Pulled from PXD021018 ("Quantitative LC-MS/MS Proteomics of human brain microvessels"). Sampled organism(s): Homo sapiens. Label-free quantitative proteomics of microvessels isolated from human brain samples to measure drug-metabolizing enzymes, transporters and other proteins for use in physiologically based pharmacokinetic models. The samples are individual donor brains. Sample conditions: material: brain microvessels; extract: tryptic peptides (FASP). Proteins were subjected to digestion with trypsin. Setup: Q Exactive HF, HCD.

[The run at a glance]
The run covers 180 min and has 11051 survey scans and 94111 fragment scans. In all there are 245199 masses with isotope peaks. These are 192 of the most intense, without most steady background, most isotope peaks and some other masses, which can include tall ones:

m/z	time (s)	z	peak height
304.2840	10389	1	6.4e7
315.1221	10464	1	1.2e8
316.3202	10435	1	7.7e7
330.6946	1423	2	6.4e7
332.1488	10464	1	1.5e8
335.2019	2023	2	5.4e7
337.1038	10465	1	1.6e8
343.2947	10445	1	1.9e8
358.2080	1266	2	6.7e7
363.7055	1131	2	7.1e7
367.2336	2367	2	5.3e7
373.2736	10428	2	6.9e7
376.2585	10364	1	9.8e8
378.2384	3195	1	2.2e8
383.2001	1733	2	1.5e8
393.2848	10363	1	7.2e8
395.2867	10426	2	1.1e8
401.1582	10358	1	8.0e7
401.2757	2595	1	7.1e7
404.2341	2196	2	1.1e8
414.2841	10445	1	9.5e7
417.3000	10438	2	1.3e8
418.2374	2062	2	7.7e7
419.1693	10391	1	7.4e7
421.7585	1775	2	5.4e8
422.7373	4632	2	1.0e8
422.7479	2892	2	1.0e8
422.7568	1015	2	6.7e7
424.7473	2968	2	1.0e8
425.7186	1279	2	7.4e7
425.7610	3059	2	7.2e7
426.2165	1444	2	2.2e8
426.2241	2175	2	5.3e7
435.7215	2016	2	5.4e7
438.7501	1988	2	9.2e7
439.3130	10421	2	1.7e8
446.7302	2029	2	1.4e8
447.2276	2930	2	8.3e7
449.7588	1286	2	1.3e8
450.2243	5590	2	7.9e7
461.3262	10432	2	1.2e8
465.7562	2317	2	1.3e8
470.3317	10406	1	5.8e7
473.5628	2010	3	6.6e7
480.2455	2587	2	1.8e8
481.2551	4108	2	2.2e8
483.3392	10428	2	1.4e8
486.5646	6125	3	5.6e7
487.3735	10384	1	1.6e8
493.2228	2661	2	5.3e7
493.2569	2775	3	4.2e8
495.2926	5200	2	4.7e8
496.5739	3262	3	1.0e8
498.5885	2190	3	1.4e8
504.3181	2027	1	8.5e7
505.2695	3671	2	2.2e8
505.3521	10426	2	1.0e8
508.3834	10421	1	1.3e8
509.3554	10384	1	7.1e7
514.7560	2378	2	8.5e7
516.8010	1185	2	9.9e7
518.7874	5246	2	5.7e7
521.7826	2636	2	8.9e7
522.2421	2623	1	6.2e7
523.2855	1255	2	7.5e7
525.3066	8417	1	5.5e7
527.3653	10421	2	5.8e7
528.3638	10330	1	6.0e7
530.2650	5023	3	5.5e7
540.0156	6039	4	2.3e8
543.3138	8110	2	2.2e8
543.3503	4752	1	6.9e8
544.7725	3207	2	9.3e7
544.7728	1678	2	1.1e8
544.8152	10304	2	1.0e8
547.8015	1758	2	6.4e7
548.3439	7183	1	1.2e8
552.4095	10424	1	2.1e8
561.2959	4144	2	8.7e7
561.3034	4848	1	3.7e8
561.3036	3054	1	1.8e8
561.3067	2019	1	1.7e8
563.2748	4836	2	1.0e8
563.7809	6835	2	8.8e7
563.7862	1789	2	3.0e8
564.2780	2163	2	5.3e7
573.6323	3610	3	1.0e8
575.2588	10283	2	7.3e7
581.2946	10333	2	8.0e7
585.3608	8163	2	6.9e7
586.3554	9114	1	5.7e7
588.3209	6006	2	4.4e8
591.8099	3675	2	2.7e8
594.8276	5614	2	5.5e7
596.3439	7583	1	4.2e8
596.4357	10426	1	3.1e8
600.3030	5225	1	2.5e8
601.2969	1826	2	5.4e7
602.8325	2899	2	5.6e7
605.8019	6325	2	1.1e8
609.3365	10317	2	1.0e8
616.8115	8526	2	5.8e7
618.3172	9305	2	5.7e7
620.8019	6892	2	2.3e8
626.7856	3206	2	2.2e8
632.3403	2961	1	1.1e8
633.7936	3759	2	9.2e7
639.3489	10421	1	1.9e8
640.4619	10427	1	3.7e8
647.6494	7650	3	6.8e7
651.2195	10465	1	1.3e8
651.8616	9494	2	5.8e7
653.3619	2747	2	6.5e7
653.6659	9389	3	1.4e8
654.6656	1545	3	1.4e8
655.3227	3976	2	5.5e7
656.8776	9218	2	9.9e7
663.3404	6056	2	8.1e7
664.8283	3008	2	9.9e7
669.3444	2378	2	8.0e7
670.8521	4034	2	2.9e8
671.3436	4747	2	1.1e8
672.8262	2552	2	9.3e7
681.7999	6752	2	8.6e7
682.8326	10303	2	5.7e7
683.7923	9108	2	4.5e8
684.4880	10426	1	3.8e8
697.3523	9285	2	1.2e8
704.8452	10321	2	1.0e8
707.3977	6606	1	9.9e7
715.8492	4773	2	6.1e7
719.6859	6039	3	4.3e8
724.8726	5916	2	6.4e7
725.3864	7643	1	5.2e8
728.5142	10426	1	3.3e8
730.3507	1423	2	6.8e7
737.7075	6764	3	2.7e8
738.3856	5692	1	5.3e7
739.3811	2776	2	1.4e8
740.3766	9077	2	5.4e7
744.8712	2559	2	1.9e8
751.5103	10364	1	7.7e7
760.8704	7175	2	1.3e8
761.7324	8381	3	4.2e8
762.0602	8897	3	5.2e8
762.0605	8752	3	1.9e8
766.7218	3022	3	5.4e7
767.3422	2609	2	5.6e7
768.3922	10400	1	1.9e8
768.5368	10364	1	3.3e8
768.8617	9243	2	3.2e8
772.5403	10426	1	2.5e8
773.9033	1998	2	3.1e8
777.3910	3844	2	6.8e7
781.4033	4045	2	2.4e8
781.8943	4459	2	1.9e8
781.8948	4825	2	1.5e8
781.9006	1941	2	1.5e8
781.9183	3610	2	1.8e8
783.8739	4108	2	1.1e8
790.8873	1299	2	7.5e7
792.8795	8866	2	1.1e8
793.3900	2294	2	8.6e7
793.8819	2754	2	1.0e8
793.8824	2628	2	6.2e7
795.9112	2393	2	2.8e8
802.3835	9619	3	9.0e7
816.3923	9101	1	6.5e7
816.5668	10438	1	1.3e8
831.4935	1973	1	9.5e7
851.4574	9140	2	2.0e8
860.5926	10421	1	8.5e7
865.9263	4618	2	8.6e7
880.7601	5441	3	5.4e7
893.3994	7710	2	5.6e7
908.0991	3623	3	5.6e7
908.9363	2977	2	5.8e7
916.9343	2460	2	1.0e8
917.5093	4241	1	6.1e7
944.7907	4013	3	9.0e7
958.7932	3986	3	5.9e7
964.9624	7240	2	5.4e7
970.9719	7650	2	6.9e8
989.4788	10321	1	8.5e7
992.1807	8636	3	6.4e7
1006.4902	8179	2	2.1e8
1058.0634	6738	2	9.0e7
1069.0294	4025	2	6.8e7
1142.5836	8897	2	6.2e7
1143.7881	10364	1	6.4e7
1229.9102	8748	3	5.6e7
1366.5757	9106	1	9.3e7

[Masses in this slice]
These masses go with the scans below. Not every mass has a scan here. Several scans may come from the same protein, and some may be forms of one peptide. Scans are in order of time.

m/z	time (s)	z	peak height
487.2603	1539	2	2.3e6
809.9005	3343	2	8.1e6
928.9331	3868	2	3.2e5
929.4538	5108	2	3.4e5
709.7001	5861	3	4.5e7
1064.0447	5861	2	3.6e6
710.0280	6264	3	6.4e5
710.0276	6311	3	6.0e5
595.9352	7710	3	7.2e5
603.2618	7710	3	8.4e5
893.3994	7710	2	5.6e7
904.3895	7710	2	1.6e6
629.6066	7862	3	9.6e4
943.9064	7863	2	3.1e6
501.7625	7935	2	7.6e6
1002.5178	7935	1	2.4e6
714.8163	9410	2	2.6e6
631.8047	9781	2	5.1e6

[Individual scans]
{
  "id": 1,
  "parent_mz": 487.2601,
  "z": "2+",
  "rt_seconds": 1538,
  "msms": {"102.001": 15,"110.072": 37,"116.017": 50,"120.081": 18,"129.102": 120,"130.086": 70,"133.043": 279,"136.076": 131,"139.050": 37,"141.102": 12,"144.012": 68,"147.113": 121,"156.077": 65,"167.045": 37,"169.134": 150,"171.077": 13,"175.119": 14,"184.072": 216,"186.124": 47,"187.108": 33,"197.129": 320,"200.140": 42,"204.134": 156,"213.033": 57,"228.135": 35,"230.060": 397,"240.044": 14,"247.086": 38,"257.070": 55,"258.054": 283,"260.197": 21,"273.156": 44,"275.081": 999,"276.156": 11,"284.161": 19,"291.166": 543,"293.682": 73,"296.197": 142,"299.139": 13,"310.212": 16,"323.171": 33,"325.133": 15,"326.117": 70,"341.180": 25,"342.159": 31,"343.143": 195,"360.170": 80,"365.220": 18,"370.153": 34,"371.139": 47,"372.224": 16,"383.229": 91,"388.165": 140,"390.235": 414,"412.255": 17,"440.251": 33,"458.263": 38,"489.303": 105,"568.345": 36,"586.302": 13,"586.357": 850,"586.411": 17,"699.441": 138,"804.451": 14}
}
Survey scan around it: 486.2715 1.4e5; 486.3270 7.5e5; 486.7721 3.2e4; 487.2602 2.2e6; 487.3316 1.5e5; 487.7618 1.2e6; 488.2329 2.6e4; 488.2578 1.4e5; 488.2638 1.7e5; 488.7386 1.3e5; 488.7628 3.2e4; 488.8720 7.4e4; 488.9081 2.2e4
Candidate peptides:
* C[Carbamidomethyl]NIPVVSGK (0.99)
Protein: Fibrinogen beta chain (FGB, P02675)
Annotation: [(129.102, "y1-H2O+"), (130.086, "y1-NH3+"), (133.043, "a1+"), (147.113, "y1+"), (169.134, "int. PV-CO"), (186.124, "y2-H2O+"), (187.108, "y2-NH3+"), (197.129, "int. PV"), (200.140, "int. NI-CO"), (204.134, "y2+"), (228.135, "int. NI"), (247.086, "a2+"), (257.070, "b2-H2O+"), (258.054, "b2-NH3+"), (273.156, "y3-H2O+"), (275.081, "b2+"), (291.166, "y3+"), (293.682, "y6++"), (296.197, "int. PVV"), (310.212, "int. IPV"), (360.170, "a3+"), (370.153, "b3-H2O+"), (371.139, "b3-NH3+"), (372.224, "y4-H2O+"), (383.229, "int. PVVS"), (388.165, "b3+"), (390.235, "y4+"), (440.251, "int. PVVSG"), (489.303, "y5+"), (568.345, "y6-H2O+"), (586.357, "y6+"), (699.441, "y7+")]

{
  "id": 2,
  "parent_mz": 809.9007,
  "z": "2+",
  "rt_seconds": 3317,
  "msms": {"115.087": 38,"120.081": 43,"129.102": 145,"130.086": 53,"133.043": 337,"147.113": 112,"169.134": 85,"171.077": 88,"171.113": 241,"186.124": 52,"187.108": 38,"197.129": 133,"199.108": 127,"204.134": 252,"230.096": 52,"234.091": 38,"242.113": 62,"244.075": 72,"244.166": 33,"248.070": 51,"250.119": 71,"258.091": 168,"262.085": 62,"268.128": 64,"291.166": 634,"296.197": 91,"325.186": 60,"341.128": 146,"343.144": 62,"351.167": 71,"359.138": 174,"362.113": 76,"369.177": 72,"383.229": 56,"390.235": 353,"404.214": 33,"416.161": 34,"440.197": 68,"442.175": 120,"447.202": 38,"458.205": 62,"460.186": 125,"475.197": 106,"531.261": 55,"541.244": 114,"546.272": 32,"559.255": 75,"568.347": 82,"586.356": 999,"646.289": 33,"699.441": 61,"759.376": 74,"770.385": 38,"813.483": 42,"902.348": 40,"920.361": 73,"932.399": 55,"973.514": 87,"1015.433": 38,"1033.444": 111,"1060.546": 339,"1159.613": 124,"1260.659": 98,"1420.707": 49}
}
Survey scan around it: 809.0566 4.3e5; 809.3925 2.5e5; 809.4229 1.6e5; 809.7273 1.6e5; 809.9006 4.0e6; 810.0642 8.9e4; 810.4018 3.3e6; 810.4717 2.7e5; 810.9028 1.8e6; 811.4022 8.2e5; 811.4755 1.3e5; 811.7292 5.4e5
Compared with scan 1, this peptide measures about 645.28 Da heavier. The peaks in common include scan 1's y1+, y2+, y3+, y4+, y6+ and y7+. Shifted by that mass: that scan's b2+ to 920.361 (b8+ here), b3+ to 1033.444 (b9+ here).
Candidate peptides:
* TPC[Carbamidomethyl]TVSC[Carbamidomethyl]NIPVVSGK (0.99)
Protein: Fibrinogen beta chain (FGB, P02675)
Annotation: [(129.102, "y1-H2O+"), (130.086, "y1-NH3+"), (133.043, "immonium C(cam)"), (147.113, "y1+"), (169.134, "int. PV-CO"), (171.113, "a2+"), (186.124, "y2-H2O+"), (187.108, "y2-NH3+"), (197.129, "int. PV"), (199.108, "b2+"), (204.134, "y2+"), (230.096, "int. PC[Carbamidomethyl]-CO"), (234.091, "int. C[Carbamidomethyl]T-CO"), (244.075, "int. C[Carbamidomethyl]T-H2O"), (248.070, "int. SC[Carbamidomethyl]"), (258.091, "int. PC[Carbamidomethyl]"), (262.085, "int. C[Carbamidomethyl]T"), (291.166, "y3+"), (296.197, "int. PVV"), (325.186, "int. NIP"), (341.128, "b3-H2O+"), (359.138, "b3+"), (362.113, "int. SC[Carbamidomethyl]N"), (383.229, "int. PVVS"), (390.235, "y4+"), (442.175, "b4-H2O+"), (458.205, "int. PC[Carbamidomethyl]TV"), (460.186, "b4+"), (475.197, "int. SC[Carbamidomethyl]NI"), (531.261, "a5+"), (541.244, "b5-H2O+"), (559.255, "b5+"), (568.347, "y6-H2O+"), (586.356, "y6+"), (646.289, "b6+"), (699.441, "y7+"), (759.376, "y14++"), (813.483, "y8+"), (902.348, "b8-H2O+"), (920.361, "b8+"), (973.514, "y9+"), (1015.433, "b9-H2O+"), (1033.444, "b9+"), (1060.546, "y10+"), (1159.613, "y11+"), (1260.659, "y12+")]

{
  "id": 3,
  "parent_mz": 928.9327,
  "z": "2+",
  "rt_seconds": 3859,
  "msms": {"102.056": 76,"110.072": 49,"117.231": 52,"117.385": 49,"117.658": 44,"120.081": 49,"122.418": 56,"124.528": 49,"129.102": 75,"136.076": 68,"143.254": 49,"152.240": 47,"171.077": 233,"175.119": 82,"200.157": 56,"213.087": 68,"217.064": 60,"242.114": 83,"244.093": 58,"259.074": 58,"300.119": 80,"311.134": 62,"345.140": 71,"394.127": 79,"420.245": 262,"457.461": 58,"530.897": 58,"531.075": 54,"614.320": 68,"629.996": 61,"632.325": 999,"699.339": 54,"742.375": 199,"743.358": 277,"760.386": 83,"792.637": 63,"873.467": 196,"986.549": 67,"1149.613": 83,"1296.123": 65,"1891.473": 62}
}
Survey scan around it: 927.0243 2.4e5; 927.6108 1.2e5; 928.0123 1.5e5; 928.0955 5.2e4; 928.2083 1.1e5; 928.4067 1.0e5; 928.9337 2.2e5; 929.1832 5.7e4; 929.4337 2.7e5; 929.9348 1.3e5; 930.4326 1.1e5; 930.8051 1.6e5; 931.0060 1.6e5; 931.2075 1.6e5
Candidate peptides:
* GGETSEM[Oxidation]YLIQPDSSVK (0.99)
Protein: Fibrinogen beta chain (FGB, P02675)
Annotation: [(102.056, "immonium E"), (129.102, "y1-H2O+"), (136.076, "immonium Y"), (213.087, "int. PD"), (244.093, "b3+"), (300.119, "int. PDS"), (345.140, "b4+"), (420.245, "y4+"), (614.320, "y6-H2O+"), (632.325, "y6+"), (742.375, "y7-H2O+"), (743.358, "y7-NH3+"), (760.386, "y7+"), (873.467, "y8+"), (986.549, "y9+"), (1149.613, "y10+")]

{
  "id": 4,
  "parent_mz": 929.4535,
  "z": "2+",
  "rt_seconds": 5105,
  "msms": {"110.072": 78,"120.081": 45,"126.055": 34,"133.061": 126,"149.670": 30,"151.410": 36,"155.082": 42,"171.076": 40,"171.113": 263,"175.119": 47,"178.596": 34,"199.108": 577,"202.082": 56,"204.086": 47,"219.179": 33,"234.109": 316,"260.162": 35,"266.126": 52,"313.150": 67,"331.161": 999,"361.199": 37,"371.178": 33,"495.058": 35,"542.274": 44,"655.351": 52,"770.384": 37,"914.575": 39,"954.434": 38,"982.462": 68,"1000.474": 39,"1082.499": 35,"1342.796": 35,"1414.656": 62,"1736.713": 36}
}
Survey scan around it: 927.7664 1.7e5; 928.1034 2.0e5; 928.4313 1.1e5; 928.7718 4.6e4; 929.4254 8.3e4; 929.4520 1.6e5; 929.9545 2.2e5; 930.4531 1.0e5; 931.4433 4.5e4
Candidate peptides:
* HQLYIDETVNSNIPTN (0.99)
Protein: Fibrinogen beta chain (FGB, P02675)
Annotation: [(110.072, "immonium H"), (133.061, "y1+"), (171.113, "int. PT-CO"), (199.108, "int. PT"), (202.082, "int. NS"), (234.109, "y2+"), (266.126, "b2+"), (313.150, "y3-H2O+"), (331.161, "y3+"), (361.199, "b3-H2O+"), (542.274, "b4+"), (655.351, "b5+"), (770.384, "b6+"), (982.462, "b8-H2O+"), (1000.474, "b8+"), (1414.656, "b12+")]

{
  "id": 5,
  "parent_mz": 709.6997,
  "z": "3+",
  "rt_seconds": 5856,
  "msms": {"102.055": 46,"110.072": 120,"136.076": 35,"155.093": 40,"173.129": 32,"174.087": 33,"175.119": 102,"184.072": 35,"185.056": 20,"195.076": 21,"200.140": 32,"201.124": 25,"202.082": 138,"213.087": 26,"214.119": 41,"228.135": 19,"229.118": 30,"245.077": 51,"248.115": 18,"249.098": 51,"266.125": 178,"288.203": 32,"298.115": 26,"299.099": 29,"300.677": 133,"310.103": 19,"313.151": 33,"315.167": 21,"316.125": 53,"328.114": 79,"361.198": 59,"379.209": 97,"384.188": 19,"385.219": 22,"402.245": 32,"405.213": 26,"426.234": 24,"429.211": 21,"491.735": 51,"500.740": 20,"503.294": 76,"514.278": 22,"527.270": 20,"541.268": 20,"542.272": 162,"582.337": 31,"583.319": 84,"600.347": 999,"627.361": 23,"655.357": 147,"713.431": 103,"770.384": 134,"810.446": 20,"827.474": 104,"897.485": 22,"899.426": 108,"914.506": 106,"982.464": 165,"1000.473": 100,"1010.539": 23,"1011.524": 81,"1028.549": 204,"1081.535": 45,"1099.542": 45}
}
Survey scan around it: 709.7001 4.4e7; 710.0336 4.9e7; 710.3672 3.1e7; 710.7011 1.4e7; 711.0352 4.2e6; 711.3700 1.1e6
Relative to scan 4, the neutral mass is about 269.18 Da heavier. Recurring here: that scan's b2+, b4+, b5+, b6+ and b8+. Shifted by that mass: that scan's y1+ to 402.245 (y3+ here), y2+ to 503.294 (y4+ here), y3+ to 600.347 (y5+ here).
Candidate peptides:
* HQLYIDETVNSNIPTNLR (0.99)
Protein: Fibrinogen beta chain (FGB, P02675)
Annotation: [(102.055, "immonium E"), (110.072, "immonium H"), (136.076, "immonium Y"), (173.129, "int. TV-CO"), (174.087, "int. NS-CO"), (175.119, "y1+"), (184.072, "int. NS-H2O"), (200.140, "int. NI-CO"), (201.124, "int. TV"), (202.082, "int. NS"), (214.119, "int. VN"), (228.135, "int. NI"), (229.118, "int. ID"), (245.077, "int. DE"), (248.115, "b2-H2O+"), (249.098, "b2-NH3+"), (266.125, "b2+"), (288.203, "y2+"), (298.115, "int. NSN-H2O"), (300.677, "y5++"), (313.151, "int. PTN"), (315.167, "int. TVN"), (316.125, "int. NSN"), (361.198, "b3-H2O+"), (379.209, "b3+"), (385.219, "y3-NH3+"), (402.245, "y3+"), (405.213, "int. QLY"), (426.234, "int. NIPT"), (429.211, "int. NSNI"), (491.735, "b8-H2O++"), (500.740, "b8++"), (503.294, "y4+"), (514.278, "a4+"), (541.268, "b9-H2O++"), (542.272, "b4+"), (582.337, "y5-H2O+"), (583.319, "y5-NH3+"), (600.347, "y5+"), (627.361, "a5+"), (655.357, "b5+"), (713.431, "y6+"), (770.384, "b6+"), (810.446, "y7-NH3+"), (827.474, "y7+"), (897.485, "y8-NH3+"), (899.426, "b7+"), (914.506, "y8+"), (982.464, "b8-H2O+"), (1000.473, "b8+"), (1010.539, "y9-H2O+"), (1011.524, "y9-NH3+"), (1028.549, "y9+"), (1081.535, "b9-H2O+"), (1099.542, "b9+")]

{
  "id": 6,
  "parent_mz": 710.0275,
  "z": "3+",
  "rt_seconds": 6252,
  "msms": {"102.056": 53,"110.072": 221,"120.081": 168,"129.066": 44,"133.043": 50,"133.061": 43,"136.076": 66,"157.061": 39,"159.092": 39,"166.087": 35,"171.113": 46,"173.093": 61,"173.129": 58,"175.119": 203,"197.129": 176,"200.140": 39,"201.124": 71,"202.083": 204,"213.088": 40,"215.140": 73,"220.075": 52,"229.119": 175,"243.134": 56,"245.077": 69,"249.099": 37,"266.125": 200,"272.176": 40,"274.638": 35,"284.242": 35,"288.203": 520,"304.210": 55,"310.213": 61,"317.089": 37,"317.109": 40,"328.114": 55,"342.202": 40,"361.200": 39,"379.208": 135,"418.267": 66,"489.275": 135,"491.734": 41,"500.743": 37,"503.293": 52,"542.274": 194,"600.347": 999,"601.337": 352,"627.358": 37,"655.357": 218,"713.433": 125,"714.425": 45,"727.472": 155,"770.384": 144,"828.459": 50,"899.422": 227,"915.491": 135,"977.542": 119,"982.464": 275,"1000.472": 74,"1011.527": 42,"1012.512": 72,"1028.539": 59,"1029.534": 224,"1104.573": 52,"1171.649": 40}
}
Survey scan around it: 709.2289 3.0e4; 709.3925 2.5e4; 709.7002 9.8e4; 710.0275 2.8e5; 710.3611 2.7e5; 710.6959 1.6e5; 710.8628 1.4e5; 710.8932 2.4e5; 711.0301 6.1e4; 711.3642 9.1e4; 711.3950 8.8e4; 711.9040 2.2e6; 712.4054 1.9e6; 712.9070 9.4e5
Relative to scan 5, this peptide measures about 0.98 Da heavier. Recurring here: scan 5's b7+, b8+, b8++, y1+, y2+, y4+, y5+ and y6+. Shifted by that mass: that scan's y7+ to 828.459, y8+ to 915.491, y9+ to 1029.534.
Candidate peptides:
* HQLYIDETVNSN[Deamidated]IPTNLR (0.95)
Protein: Fibrinogen beta chain (FGB, P02675)
Annotation: [(102.056, "immonium E"), (110.072, "immonium H"), (136.076, "immonium Y"), (173.129, "int. TV-CO"), (175.119, "y1+"), (201.124, "int. TV"), (202.083, "int. NS"), (229.119, "int. ID"), (245.077, "int. DE"), (249.099, "b2-NH3+"), (266.125, "b2+"), (288.203, "y2+"), (317.109, "int. NSN[Deamidated]"), (361.200, "b3-H2O+"), (379.208, "b3+"), (491.734, "b8-H2O++"), (500.743, "b8++"), (503.293, "y4+"), (542.274, "b4+"), (600.347, "y5+"), (627.358, "a5+"), (655.357, "b5+"), (713.433, "y6+"), (770.384, "b6+"), (828.459, "y7+"), (899.422, "b7+"), (915.491, "y8+"), (982.464, "b8-H2O+"), (1000.472, "b8+"), (1011.527, "y9-H2O+"), (1012.512, "y9-NH3+"), (1029.534, "y9+")]

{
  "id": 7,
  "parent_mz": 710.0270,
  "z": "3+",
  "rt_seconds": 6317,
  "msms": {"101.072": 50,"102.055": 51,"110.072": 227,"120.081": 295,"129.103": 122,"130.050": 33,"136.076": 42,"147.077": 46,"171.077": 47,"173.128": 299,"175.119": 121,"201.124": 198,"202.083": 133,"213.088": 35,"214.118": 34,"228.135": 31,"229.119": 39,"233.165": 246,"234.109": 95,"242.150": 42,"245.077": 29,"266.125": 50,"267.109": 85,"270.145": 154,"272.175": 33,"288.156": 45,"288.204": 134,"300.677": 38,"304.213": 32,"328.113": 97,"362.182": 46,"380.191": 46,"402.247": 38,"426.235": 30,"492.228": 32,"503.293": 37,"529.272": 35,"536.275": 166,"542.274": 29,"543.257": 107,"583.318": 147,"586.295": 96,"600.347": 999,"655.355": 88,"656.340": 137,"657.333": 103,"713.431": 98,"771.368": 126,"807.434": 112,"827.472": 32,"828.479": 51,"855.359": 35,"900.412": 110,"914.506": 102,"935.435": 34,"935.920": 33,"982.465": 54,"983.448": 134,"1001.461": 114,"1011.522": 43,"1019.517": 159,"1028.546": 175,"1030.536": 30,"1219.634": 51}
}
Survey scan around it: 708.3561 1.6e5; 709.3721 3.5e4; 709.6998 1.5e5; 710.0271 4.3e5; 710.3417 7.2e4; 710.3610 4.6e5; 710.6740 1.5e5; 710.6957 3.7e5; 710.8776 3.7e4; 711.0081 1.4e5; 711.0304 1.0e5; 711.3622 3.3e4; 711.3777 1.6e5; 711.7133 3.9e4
The same precursor as scan 6. A modification may sit on another residue here, which would move the fragments between the two sites. Recurring here: scan 6's y1+, y2+, y4+, y5+ and y6+.
Candidate peptides:
* HQ[Deamidated]LYIDETVNSNIPTNLR (0.98)
Protein: Fibrinogen beta chain (FGB, P02675)
Annotation: [(102.055, "immonium E"), (110.072, "immonium H"), (136.076, "immonium Y"), (173.128, "int. TV-CO"), (175.119, "y1+"), (201.124, "int. TV"), (202.083, "int. NS"), (214.118, "int. VN"), (228.135, "int. NI"), (229.119, "int. ID"), (245.077, "int. DE"), (267.109, "b2+"), (288.204, "y2+"), (300.677, "y5++"), (362.182, "b3-H2O+"), (380.191, "b3+"), (402.247, "y3+"), (426.235, "int. NIPT"), (492.228, "b8-H2O++"), (503.293, "y4+"), (543.257, "b4+"), (583.318, "y5-NH3+"), (600.347, "y5+"), (656.340, "b5+"), (713.431, "y6+"), (771.368, "b6+"), (827.472, "y7+"), (900.412, "b7+"), (914.506, "y8+"), (983.448, "b8-H2O+"), (1001.461, "b8+"), (1011.522, "y9-NH3+"), (1028.546, "y9+")]

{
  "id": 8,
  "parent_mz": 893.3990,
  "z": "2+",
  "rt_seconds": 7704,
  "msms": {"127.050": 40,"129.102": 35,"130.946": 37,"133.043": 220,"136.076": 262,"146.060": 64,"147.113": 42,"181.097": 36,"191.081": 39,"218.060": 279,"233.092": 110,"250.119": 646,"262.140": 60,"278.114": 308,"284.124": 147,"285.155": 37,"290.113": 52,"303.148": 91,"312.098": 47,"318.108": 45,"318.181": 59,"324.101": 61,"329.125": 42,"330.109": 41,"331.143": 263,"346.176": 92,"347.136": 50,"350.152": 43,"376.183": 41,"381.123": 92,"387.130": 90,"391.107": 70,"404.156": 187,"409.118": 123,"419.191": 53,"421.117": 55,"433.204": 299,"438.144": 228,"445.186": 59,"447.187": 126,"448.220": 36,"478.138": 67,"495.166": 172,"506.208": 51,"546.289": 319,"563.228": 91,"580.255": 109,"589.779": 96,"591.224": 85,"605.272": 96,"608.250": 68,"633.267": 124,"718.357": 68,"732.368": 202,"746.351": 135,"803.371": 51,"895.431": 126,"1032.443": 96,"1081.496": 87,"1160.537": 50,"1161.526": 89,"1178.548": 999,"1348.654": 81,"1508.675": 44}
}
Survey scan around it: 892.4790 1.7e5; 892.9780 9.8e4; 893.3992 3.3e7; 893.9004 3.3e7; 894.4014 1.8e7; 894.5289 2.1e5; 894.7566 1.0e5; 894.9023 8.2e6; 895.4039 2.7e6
Candidate peptides:
* NYC[Carbamidomethyl]GLPGEYWLGNDK (0.99)
Protein: Fibrinogen beta chain (FGB, P02675)
Annotation: [(129.102, "y1-H2O+"), (133.043, "immonium C(cam)"), (136.076, "immonium Y"), (147.113, "y1+"), (218.060, "int. C[Carbamidomethyl]G"), (250.119, "a2+"), (262.140, "y2+"), (278.114, "b2+"), (284.124, "int. PGE"), (285.155, "int. LGN"), (324.101, "int. YC[Carbamidomethyl]"), (331.143, "int. C[Carbamidomethyl]GL"), (350.152, "int. YW"), (376.183, "y3+"), (381.123, "int. YC[Carbamidomethyl]G"), (421.117, "b3-NH3+"), (433.204, "y4+"), (438.144, "b3+"), (447.187, "int. PGEY"), (448.220, "y7++"), (478.138, "b4-NH3+"), (495.166, "b4+"), (546.289, "y5+"), (580.255, "a5+"), (589.779, "y10++"), (591.224, "b5-NH3+"), (608.250, "b5+"), (633.267, "int. PGEYW"), (732.368, "y6+"), (746.351, "int. PGEYWL"), (895.431, "y7+"), (1081.496, "y9+"), (1160.537, "y10-H2O+"), (1161.526, "y10-NH3+"), (1178.548, "y10+"), (1348.654, "y12+"), (1508.675, "y13+")]

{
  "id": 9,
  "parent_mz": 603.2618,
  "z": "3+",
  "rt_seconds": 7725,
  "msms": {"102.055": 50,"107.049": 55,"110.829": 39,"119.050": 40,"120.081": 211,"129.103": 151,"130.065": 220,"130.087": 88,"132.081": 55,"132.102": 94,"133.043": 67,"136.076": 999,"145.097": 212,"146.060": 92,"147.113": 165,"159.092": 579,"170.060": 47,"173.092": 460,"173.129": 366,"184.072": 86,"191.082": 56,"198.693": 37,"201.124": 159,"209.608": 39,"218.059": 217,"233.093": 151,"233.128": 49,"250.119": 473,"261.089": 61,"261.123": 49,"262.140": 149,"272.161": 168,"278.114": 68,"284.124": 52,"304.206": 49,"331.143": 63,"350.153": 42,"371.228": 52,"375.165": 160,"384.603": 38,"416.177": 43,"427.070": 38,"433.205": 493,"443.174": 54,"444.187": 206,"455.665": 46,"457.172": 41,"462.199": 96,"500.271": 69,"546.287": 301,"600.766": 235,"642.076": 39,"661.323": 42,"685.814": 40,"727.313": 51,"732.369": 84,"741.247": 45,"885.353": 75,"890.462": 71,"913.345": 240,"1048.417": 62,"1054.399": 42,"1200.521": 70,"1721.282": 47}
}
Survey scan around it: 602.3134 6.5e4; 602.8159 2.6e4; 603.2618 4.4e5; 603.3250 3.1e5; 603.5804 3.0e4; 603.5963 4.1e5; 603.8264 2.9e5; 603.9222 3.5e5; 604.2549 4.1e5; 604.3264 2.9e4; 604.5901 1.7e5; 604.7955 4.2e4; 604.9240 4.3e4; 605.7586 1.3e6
Against scan 8, this peptide measures about 21.98 Da heavier. Recurring here: scan 8's b2+, y1+, y2+, y4+, y5+ and y6+. Moved by the same mass, divided by the ion's charge: scan 8's y10+ to 1200.521, y10++ to 600.766.
Candidate peptides:
* NYC[Carbamidomethyl]GLPGEYWLGNDK + a sodium ion in place of a proton (+21.982 Da) (site open) (0.90)
Protein: Fibrinogen beta chain (FGB, P02675)
Annotation: [(129.103, "y1-H2O+"), (130.087, "y1-NH3+"), (133.043, "immonium C(cam)"), (136.076, "immonium Y"), (147.113, "y1+"), (159.092, "immonium W"), (218.059, "int. C[Carbamidomethyl]G"), (250.119, "a2+"), (261.089, "b2-NH3+"), (262.140, "y2+"), (278.114, "b2+"), (331.143, "int. C[Carbamidomethyl]GL"), (416.177, "y4-NH3+"), (433.205, "y4+"), (546.287, "y5+"), (600.766, "y10++"), (685.814, "y12++"), (732.369, "y6+"), (885.353, "a8+"), (913.345, "b8+"), (1200.521, "y10+")]

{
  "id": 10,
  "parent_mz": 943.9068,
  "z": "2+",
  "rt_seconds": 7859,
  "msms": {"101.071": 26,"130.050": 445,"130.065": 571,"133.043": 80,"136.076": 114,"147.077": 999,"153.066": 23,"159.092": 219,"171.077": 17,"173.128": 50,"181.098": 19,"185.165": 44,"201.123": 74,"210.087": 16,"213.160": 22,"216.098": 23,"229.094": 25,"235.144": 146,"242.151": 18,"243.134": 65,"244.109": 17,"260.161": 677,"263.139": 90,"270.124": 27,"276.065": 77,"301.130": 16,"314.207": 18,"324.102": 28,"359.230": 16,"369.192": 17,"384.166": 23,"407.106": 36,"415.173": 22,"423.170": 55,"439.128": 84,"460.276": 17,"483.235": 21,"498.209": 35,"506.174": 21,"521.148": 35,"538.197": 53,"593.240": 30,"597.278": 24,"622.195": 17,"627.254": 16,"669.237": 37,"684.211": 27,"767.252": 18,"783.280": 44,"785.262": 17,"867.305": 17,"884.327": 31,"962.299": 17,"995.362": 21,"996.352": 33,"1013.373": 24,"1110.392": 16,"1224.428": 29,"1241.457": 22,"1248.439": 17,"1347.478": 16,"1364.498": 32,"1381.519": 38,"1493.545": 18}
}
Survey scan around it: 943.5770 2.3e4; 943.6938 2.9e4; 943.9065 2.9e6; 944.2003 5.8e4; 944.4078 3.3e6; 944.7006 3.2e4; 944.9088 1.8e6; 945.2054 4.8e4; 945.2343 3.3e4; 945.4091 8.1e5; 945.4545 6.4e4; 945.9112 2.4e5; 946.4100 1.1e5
Candidate peptides:
* VYC[Carbamidomethyl]DMNTENGGWTVIQ (0.99)
Protein: Fibrinogen beta chain (FGB, P02675)
Annotation: [(101.071, "immonium Q"), (130.050, "y1-NH3+"), (133.043, "immonium C(cam)"), (136.076, "immonium Y"), (147.077, "y1+"), (159.092, "immonium W"), (173.128, "int. TV-CO"), (185.165, "int. VI-CO"), (201.123, "int. TV"), (213.160, "int. VI"), (216.098, "int. NT"), (229.094, "int. NGG"), (235.144, "a2+"), (242.151, "y2-H2O+"), (243.134, "y2-NH3+"), (244.109, "int. GW"), (260.161, "y2+"), (263.139, "b2+"), (276.065, "int. C[Carbamidomethyl]D"), (301.130, "int. GGW"), (314.207, "int. TVI"), (324.102, "int. YC[Carbamidomethyl]"), (359.230, "y3+"), (407.106, "int. C[Carbamidomethyl]DM"), (415.173, "int. NGGW"), (423.170, "b3+"), (439.128, "int. YC[Carbamidomethyl]D"), (460.276, "y4+"), (521.148, "int. C[Carbamidomethyl]DMN"), (538.197, "b4+"), (669.237, "b5+"), (783.280, "b6+"), (867.305, "b7-NH3+"), (884.327, "b7+"), (995.362, "b8-H2O+"), (996.352, "b8-NH3+"), (1013.373, "b8+"), (1110.392, "b9-NH3+"), (1224.428, "b11-NH3+"), (1241.457, "b11+")]

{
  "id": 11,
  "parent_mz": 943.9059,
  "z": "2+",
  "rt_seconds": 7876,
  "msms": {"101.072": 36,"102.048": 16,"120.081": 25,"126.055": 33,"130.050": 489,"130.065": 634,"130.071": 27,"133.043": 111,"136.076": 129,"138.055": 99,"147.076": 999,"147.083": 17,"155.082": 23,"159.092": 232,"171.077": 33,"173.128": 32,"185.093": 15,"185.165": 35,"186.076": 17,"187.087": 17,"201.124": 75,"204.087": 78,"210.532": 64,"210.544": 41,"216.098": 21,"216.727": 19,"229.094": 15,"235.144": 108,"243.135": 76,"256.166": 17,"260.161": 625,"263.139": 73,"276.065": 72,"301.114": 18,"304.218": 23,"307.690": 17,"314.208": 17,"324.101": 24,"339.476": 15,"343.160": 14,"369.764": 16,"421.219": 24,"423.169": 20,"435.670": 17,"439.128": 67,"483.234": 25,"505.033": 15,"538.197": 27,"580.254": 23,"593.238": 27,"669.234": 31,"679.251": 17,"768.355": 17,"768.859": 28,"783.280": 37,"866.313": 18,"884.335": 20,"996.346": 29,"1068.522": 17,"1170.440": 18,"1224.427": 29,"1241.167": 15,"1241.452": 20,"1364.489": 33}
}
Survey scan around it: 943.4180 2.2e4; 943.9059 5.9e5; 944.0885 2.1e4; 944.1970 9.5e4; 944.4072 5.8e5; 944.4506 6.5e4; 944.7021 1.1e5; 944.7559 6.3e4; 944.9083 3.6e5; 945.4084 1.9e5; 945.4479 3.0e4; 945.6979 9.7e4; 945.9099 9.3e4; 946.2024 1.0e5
The same precursor as scan 10 and at about the same time. Recurring here: that scan's b3+, b4+, b5+, b6+, b7+, b11+, y1+ and y2+.
Candidate peptides:
* VYC[Carbamidomethyl]DMNTENGGWTVIQ (0.99)
Protein: Fibrinogen beta chain (FGB, P02675)
Annotation: [(101.072, "immonium Q"), (130.050, "y1-NH3+"), (133.043, "immonium C(cam)"), (136.076, "immonium Y"), (147.076, "y1+"), (159.092, "immonium W"), (173.128, "int. TV-CO"), (201.124, "int. TV"), (216.098, "int. NT"), (229.094, "int. NGG"), (235.144, "a2+"), (243.135, "y2-NH3+"), (260.161, "y2+"), (263.139, "b2+"), (276.065, "int. C[Carbamidomethyl]D"), (301.114, "int. ENG"), (314.208, "int. TVI"), (324.101, "int. YC[Carbamidomethyl]"), (423.169, "b3+"), (439.128, "int. YC[Carbamidomethyl]D"), (538.197, "b4+"), (669.234, "b5+"), (783.280, "b6+"), (866.313, "b7-H2O+"), (884.335, "b7+"), (996.346, "b8-NH3+"), (1224.427, "b11-NH3+"), (1241.452, "b11+")]

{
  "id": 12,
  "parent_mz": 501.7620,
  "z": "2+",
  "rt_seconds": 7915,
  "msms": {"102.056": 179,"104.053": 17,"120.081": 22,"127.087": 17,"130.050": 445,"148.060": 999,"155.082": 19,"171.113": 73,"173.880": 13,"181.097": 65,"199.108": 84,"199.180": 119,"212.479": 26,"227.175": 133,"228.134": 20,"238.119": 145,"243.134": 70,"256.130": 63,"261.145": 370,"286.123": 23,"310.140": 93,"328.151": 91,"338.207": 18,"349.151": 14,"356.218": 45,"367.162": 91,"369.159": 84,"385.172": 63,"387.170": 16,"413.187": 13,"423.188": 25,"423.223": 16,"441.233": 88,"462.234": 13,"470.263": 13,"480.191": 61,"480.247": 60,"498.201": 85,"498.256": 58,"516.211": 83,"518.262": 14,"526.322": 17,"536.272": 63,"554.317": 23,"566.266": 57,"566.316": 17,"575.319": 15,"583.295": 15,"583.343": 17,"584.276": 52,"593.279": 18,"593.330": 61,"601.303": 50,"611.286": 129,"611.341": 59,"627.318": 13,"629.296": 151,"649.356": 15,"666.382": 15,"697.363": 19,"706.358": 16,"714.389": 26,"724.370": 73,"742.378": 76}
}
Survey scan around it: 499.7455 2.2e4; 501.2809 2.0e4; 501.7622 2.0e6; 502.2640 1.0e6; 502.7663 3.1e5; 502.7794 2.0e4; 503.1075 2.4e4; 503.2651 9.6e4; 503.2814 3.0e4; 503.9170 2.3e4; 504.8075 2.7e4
Candidate peptides:
* MGPTELLIE (0.99)
Protein: Fibrinogen beta chain (FGB, P02675)
Annotation: [(102.056, "immonium E"), (104.053, "immonium M"), (127.087, "int. GP-CO"), (130.050, "y1-H2O+"), (148.060, "y1+"), (155.082, "int. GP"), (171.113, "int. PT-CO"), (181.097, "int. PT-H2O"), (199.108, "int. PT"), (199.180, "int. LL-CO"), (227.175, "int. LL"), (238.119, "int. GPT-H2O"), (243.134, "y2-H2O+"), (256.130, "int. GPT"), (261.145, "y2+"), (286.123, "b3+"), (310.140, "int. PTE-H2O"), (328.151, "int. PTE"), (356.218, "y3-H2O+"), (369.159, "b4-H2O+"), (385.172, "int. GPTE"), (387.170, "b4+"), (441.233, "int. PTEL"), (498.201, "b5-H2O+"), (516.211, "b5+"), (554.317, "int. PTELL"), (601.303, "a6+"), (611.286, "b6-H2O+"), (629.296, "b6+"), (714.389, "a7+"), (724.370, "b7-H2O+"), (742.378, "b7+")]

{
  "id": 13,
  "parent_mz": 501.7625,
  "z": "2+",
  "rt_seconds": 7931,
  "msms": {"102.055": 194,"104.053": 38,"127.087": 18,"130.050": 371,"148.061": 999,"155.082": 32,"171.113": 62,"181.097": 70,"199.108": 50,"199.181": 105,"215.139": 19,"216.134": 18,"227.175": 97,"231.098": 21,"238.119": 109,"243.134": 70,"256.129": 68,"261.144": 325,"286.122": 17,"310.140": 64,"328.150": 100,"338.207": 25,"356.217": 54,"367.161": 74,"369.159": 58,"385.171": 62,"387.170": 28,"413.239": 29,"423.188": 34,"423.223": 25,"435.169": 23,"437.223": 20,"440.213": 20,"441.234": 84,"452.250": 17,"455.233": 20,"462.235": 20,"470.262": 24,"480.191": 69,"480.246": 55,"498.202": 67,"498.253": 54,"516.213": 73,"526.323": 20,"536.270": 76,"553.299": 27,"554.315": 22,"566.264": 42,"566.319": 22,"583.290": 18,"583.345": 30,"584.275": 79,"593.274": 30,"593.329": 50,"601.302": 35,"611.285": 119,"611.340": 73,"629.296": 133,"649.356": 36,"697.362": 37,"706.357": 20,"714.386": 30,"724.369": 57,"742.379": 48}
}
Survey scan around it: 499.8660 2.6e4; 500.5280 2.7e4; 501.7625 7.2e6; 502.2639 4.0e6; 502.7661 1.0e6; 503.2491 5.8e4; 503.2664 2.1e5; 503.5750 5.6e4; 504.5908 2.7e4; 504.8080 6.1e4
Same precursor as scan 12 and at about the same time. The peaks in common include scan 12's b3+, b4+, b5+, b6+, b7+, y1+ and y2+.
Candidate peptides:
* MGPTELLIE (0.99)
Protein: Fibrinogen beta chain (FGB, P02675)
Annotation: [(102.055, "immonium E"), (104.053, "immonium M"), (127.087, "int. GP-CO"), (130.050, "y1-H2O+"), (148.061, "y1+"), (155.082, "int. GP"), (171.113, "int. PT-CO"), (181.097, "int. PT-H2O"), (199.108, "int. PT"), (199.181, "int. LL-CO"), (227.175, "int. LL"), (231.098, "int. TE"), (238.119, "int. GPT-H2O"), (243.134, "y2-H2O+"), (256.129, "int. GPT"), (261.144, "y2+"), (286.122, "b3+"), (310.140, "int. PTE-H2O"), (328.150, "int. PTE"), (356.217, "y3-H2O+"), (369.159, "b4-H2O+"), (385.171, "int. GPTE"), (387.170, "b4+"), (441.234, "int. PTEL"), (498.202, "b5-H2O+"), (516.213, "b5+"), (554.315, "int. PTELL"), (601.302, "a6+"), (611.285, "b6-H2O+"), (629.296, "b6+"), (714.386, "a7+"), (724.369, "b7-H2O+"), (742.379, "b7+")]

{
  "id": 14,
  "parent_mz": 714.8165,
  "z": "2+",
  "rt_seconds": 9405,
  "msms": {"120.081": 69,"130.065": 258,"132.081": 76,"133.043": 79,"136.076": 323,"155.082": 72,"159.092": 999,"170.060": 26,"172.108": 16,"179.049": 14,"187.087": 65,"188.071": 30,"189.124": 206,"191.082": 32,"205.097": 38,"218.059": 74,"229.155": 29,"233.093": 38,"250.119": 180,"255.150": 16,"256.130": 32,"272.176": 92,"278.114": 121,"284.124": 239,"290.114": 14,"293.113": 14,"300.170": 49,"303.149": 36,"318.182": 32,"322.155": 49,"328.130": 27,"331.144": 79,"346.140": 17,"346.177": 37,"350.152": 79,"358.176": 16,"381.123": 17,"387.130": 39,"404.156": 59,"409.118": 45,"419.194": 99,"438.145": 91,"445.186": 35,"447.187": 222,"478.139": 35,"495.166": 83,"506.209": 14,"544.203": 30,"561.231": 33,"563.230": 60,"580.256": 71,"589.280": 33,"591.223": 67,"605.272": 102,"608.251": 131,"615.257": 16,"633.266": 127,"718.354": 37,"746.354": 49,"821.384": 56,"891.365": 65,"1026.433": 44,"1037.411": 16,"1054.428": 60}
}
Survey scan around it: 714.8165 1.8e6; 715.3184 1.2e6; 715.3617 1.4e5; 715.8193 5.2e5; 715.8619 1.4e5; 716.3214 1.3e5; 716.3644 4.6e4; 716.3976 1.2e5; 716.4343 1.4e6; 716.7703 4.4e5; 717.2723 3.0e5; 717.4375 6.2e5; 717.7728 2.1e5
Relative to scan 8, this peptide measures about 357.16 Da lighter. The peaks in common include scan 8's b2+, b3+, b4+ and b5+. Moved by the same mass: scan 8's y5+ to 189.124 (y2+ here), y10+ to 821.384 (y7+ here).
Candidate peptides:
* NYC[Carbamidomethyl]GLPGEYWLG (0.99)
Protein: Fibrinogen beta chain (FGB, P02675)
Annotation: [(133.043, "immonium C(cam)"), (136.076, "immonium Y"), (155.082, "int. PG"), (159.092, "immonium W"), (189.124, "y2+"), (218.059, "int. C[Carbamidomethyl]G"), (250.119, "a2+"), (272.176, "int. WL-CO"), (278.114, "b2+"), (284.124, "int. PGE"), (293.113, "int. EY"), (300.170, "int. WL"), (322.155, "int. YW-CO"), (331.144, "int. C[Carbamidomethyl]GL"), (350.152, "int. YW"), (381.123, "int. YC[Carbamidomethyl]G"), (438.145, "b3+"), (447.187, "int. PGEY"), (478.139, "b4-NH3+"), (495.166, "b4+"), (580.256, "a5+"), (591.223, "b5-NH3+"), (608.251, "b5+"), (633.266, "int. PGEYW"), (746.354, "int. PGEYWL"), (821.384, "y7+"), (891.365, "b8+"), (1026.433, "a9+"), (1037.411, "b9-NH3+"), (1054.428, "b9+")]

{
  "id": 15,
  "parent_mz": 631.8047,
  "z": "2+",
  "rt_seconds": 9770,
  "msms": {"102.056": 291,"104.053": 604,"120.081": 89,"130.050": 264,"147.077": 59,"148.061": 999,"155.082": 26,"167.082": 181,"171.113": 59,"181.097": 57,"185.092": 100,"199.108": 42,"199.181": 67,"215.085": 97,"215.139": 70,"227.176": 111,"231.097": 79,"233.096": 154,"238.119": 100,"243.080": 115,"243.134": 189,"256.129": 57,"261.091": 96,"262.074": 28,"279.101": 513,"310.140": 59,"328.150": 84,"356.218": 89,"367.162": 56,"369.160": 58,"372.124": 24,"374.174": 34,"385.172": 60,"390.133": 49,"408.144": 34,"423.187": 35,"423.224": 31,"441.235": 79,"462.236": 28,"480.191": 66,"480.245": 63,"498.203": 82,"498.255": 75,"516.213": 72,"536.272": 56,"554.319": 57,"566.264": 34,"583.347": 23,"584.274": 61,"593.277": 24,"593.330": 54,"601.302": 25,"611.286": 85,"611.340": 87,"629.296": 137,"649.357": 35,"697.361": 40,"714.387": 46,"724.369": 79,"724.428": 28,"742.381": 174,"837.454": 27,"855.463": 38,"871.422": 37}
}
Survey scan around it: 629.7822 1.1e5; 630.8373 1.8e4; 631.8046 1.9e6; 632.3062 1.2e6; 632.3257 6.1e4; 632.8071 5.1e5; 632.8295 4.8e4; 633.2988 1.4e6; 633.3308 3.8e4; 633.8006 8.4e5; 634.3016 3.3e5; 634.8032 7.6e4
Compared with scan 13, this peptide measures about 260.08 Da heavier. Shared peaks include that scan's b5+, b6+, b7+ and y1+.
Candidate peptides:
* MGPTELLIEME (0.99)
Protein: Fibrinogen beta chain (FGB, P02675)
Annotation: [(102.056, "immonium E"), (104.053, "immonium M"), (130.050, "y1-H2O+"), (148.061, "y1+"), (155.082, "int. GP"), (171.113, "int. PT-CO"), (181.097, "int. PT-H2O"), (199.108, "int. PT"), (199.181, "int. LL-CO"), (215.139, "int. EL-CO"), (227.176, "int. LL"), (231.097, "int. TE"), (238.119, "int. GPT-H2O"), (243.134, "int. EL"), (256.129, "int. GPT"), (261.091, "y2-H2O+"), (279.101, "y2+"), (310.140, "int. PTE-H2O"), (328.150, "int. PTE"), (356.218, "int. ELL"), (369.160, "b4-H2O+"), (374.174, "int. IEM"), (385.172, "int. GPTE"), (390.133, "y3-H2O+"), (408.144, "y3+"), (441.235, "int. PTEL"), (498.203, "b5-H2O+"), (516.213, "b5+"), (554.319, "int. PTELL"), (601.302, "a6+"), (611.286, "b6-H2O+"), (629.296, "b6+"), (714.387, "a7+"), (724.369, "b7-H2O+"), (742.381, "b7+"), (837.454, "b8-H2O+"), (855.463, "b8+")]

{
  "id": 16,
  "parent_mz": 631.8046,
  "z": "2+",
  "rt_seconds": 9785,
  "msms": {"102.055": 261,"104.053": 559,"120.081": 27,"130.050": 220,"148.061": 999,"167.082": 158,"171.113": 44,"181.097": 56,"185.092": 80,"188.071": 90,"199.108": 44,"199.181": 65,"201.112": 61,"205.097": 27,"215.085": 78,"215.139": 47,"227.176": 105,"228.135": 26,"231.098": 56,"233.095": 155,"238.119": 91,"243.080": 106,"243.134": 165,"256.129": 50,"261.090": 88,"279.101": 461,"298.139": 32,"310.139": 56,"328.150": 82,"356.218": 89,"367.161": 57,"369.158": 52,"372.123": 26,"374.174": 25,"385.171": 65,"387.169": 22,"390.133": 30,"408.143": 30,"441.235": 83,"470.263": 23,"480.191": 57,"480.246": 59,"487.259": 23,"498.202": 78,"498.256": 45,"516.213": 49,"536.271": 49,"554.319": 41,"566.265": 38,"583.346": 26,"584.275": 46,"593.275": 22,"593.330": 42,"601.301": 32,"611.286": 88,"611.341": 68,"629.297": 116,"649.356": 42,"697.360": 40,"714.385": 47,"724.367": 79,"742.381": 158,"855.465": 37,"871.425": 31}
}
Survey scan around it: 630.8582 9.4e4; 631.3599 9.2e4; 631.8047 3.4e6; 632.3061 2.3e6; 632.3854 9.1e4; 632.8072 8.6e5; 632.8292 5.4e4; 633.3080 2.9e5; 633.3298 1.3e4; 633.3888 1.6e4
The same precursor as scan 15 and at about the same time. The peaks in common include scan 15's b5+, b6+, b7+, b8+, y1+, y2+ and y3+.
Candidate peptides:
* MGPTELLIEME (0.99)
Protein: Fibrinogen beta chain (FGB, P02675)
Annotation: [(102.055, "immonium E"), (104.053, "immonium M"), (130.050, "y1-H2O+"), (148.061, "y1+"), (171.113, "int. PT-CO"), (181.097, "int. PT-H2O"), (199.108, "int. PT"), (199.181, "int. LL-CO"), (215.139, "int. EL-CO"), (227.176, "int. LL"), (231.098, "int. TE"), (238.119, "int. GPT-H2O"), (243.134, "int. EL"), (256.129, "int. GPT"), (261.090, "y2-H2O+"), (279.101, "y2+"), (310.139, "int. PTE-H2O"), (328.150, "int. PTE"), (356.218, "int. ELL"), (369.158, "b4-H2O+"), (374.174, "int. IEM"), (385.171, "int. GPTE"), (387.169, "b4+"), (390.133, "y3-H2O+"), (408.143, "y3+"), (441.235, "int. PTEL"), (487.259, "int. LIEM"), (498.202, "b5-H2O+"), (516.213, "b5+"), (554.319, "int. PTELL"), (601.301, "a6+"), (611.286, "b6-H2O+"), (629.297, "b6+"), (714.385, "a7+"), (724.367, "b7-H2O+"), (742.381, "b7+"), (855.465, "b8+")]

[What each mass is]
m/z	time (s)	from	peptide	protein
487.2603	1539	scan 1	C[Carbamidomethyl]NIPVVSGK	FGB
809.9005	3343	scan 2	TPC[Carbamidomethyl]TVSC[Carbamidomethyl]NIPVVSGK	FGB
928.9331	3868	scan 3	GGETSEM[Oxidation]YLIQPDSSVK	FGB
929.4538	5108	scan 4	HQLYIDETVNSNIPTN	FGB
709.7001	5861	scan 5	HQLYIDETVNSNIPTNLR	FGB
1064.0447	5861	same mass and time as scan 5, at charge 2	HQLYIDETVNSNIPTNLR	FGB
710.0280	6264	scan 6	HQLYIDETVNSN[Deamidated]IPTNLR	FGB
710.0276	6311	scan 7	HQ[Deamidated]LYIDETVNSNIPTNLR	FGB
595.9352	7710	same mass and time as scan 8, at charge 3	NYC[Carbamidomethyl]GLPGEYWLGNDK	FGB
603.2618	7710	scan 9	NYC[Carbamidomethyl]GLPGEYWLGNDK + a sodium ion in place of a proton (+21.982 Da) (site open)	FGB
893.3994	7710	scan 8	NYC[Carbamidomethyl]GLPGEYWLGNDK	FGB
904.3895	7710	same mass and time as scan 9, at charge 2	NYC[Carbamidomethyl]GLPGEYWLGNDK plus a sodium ion in place of a proton (+21.982 Da), site not determined	FGB
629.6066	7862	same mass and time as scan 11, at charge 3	VYC[Carbamidomethyl]DMNTENGGWTVIQ	FGB
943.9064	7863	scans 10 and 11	VYC[Carbamidomethyl]DMNTENGGWTVIQ	FGB
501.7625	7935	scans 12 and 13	MGPTELLIE	FGB
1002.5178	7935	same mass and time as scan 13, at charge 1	MGPTELLIE	FGB
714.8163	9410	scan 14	NYC[Carbamidomethyl]GLPGEYWLG	FGB
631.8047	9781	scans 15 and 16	MGPTELLIEME	FGB

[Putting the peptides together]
- Scans 1, 2, 3, 4, 5, 6, 7, 8, 9, 10, 11, 12, 13, 14, 15 and 16: 10 peptides of Fibrinogen beta chain (FGB, P02675). These scans cover residues 179-196, 225-239, 248-264, 268-283, 314-328 and 335-345 of its 491 residues.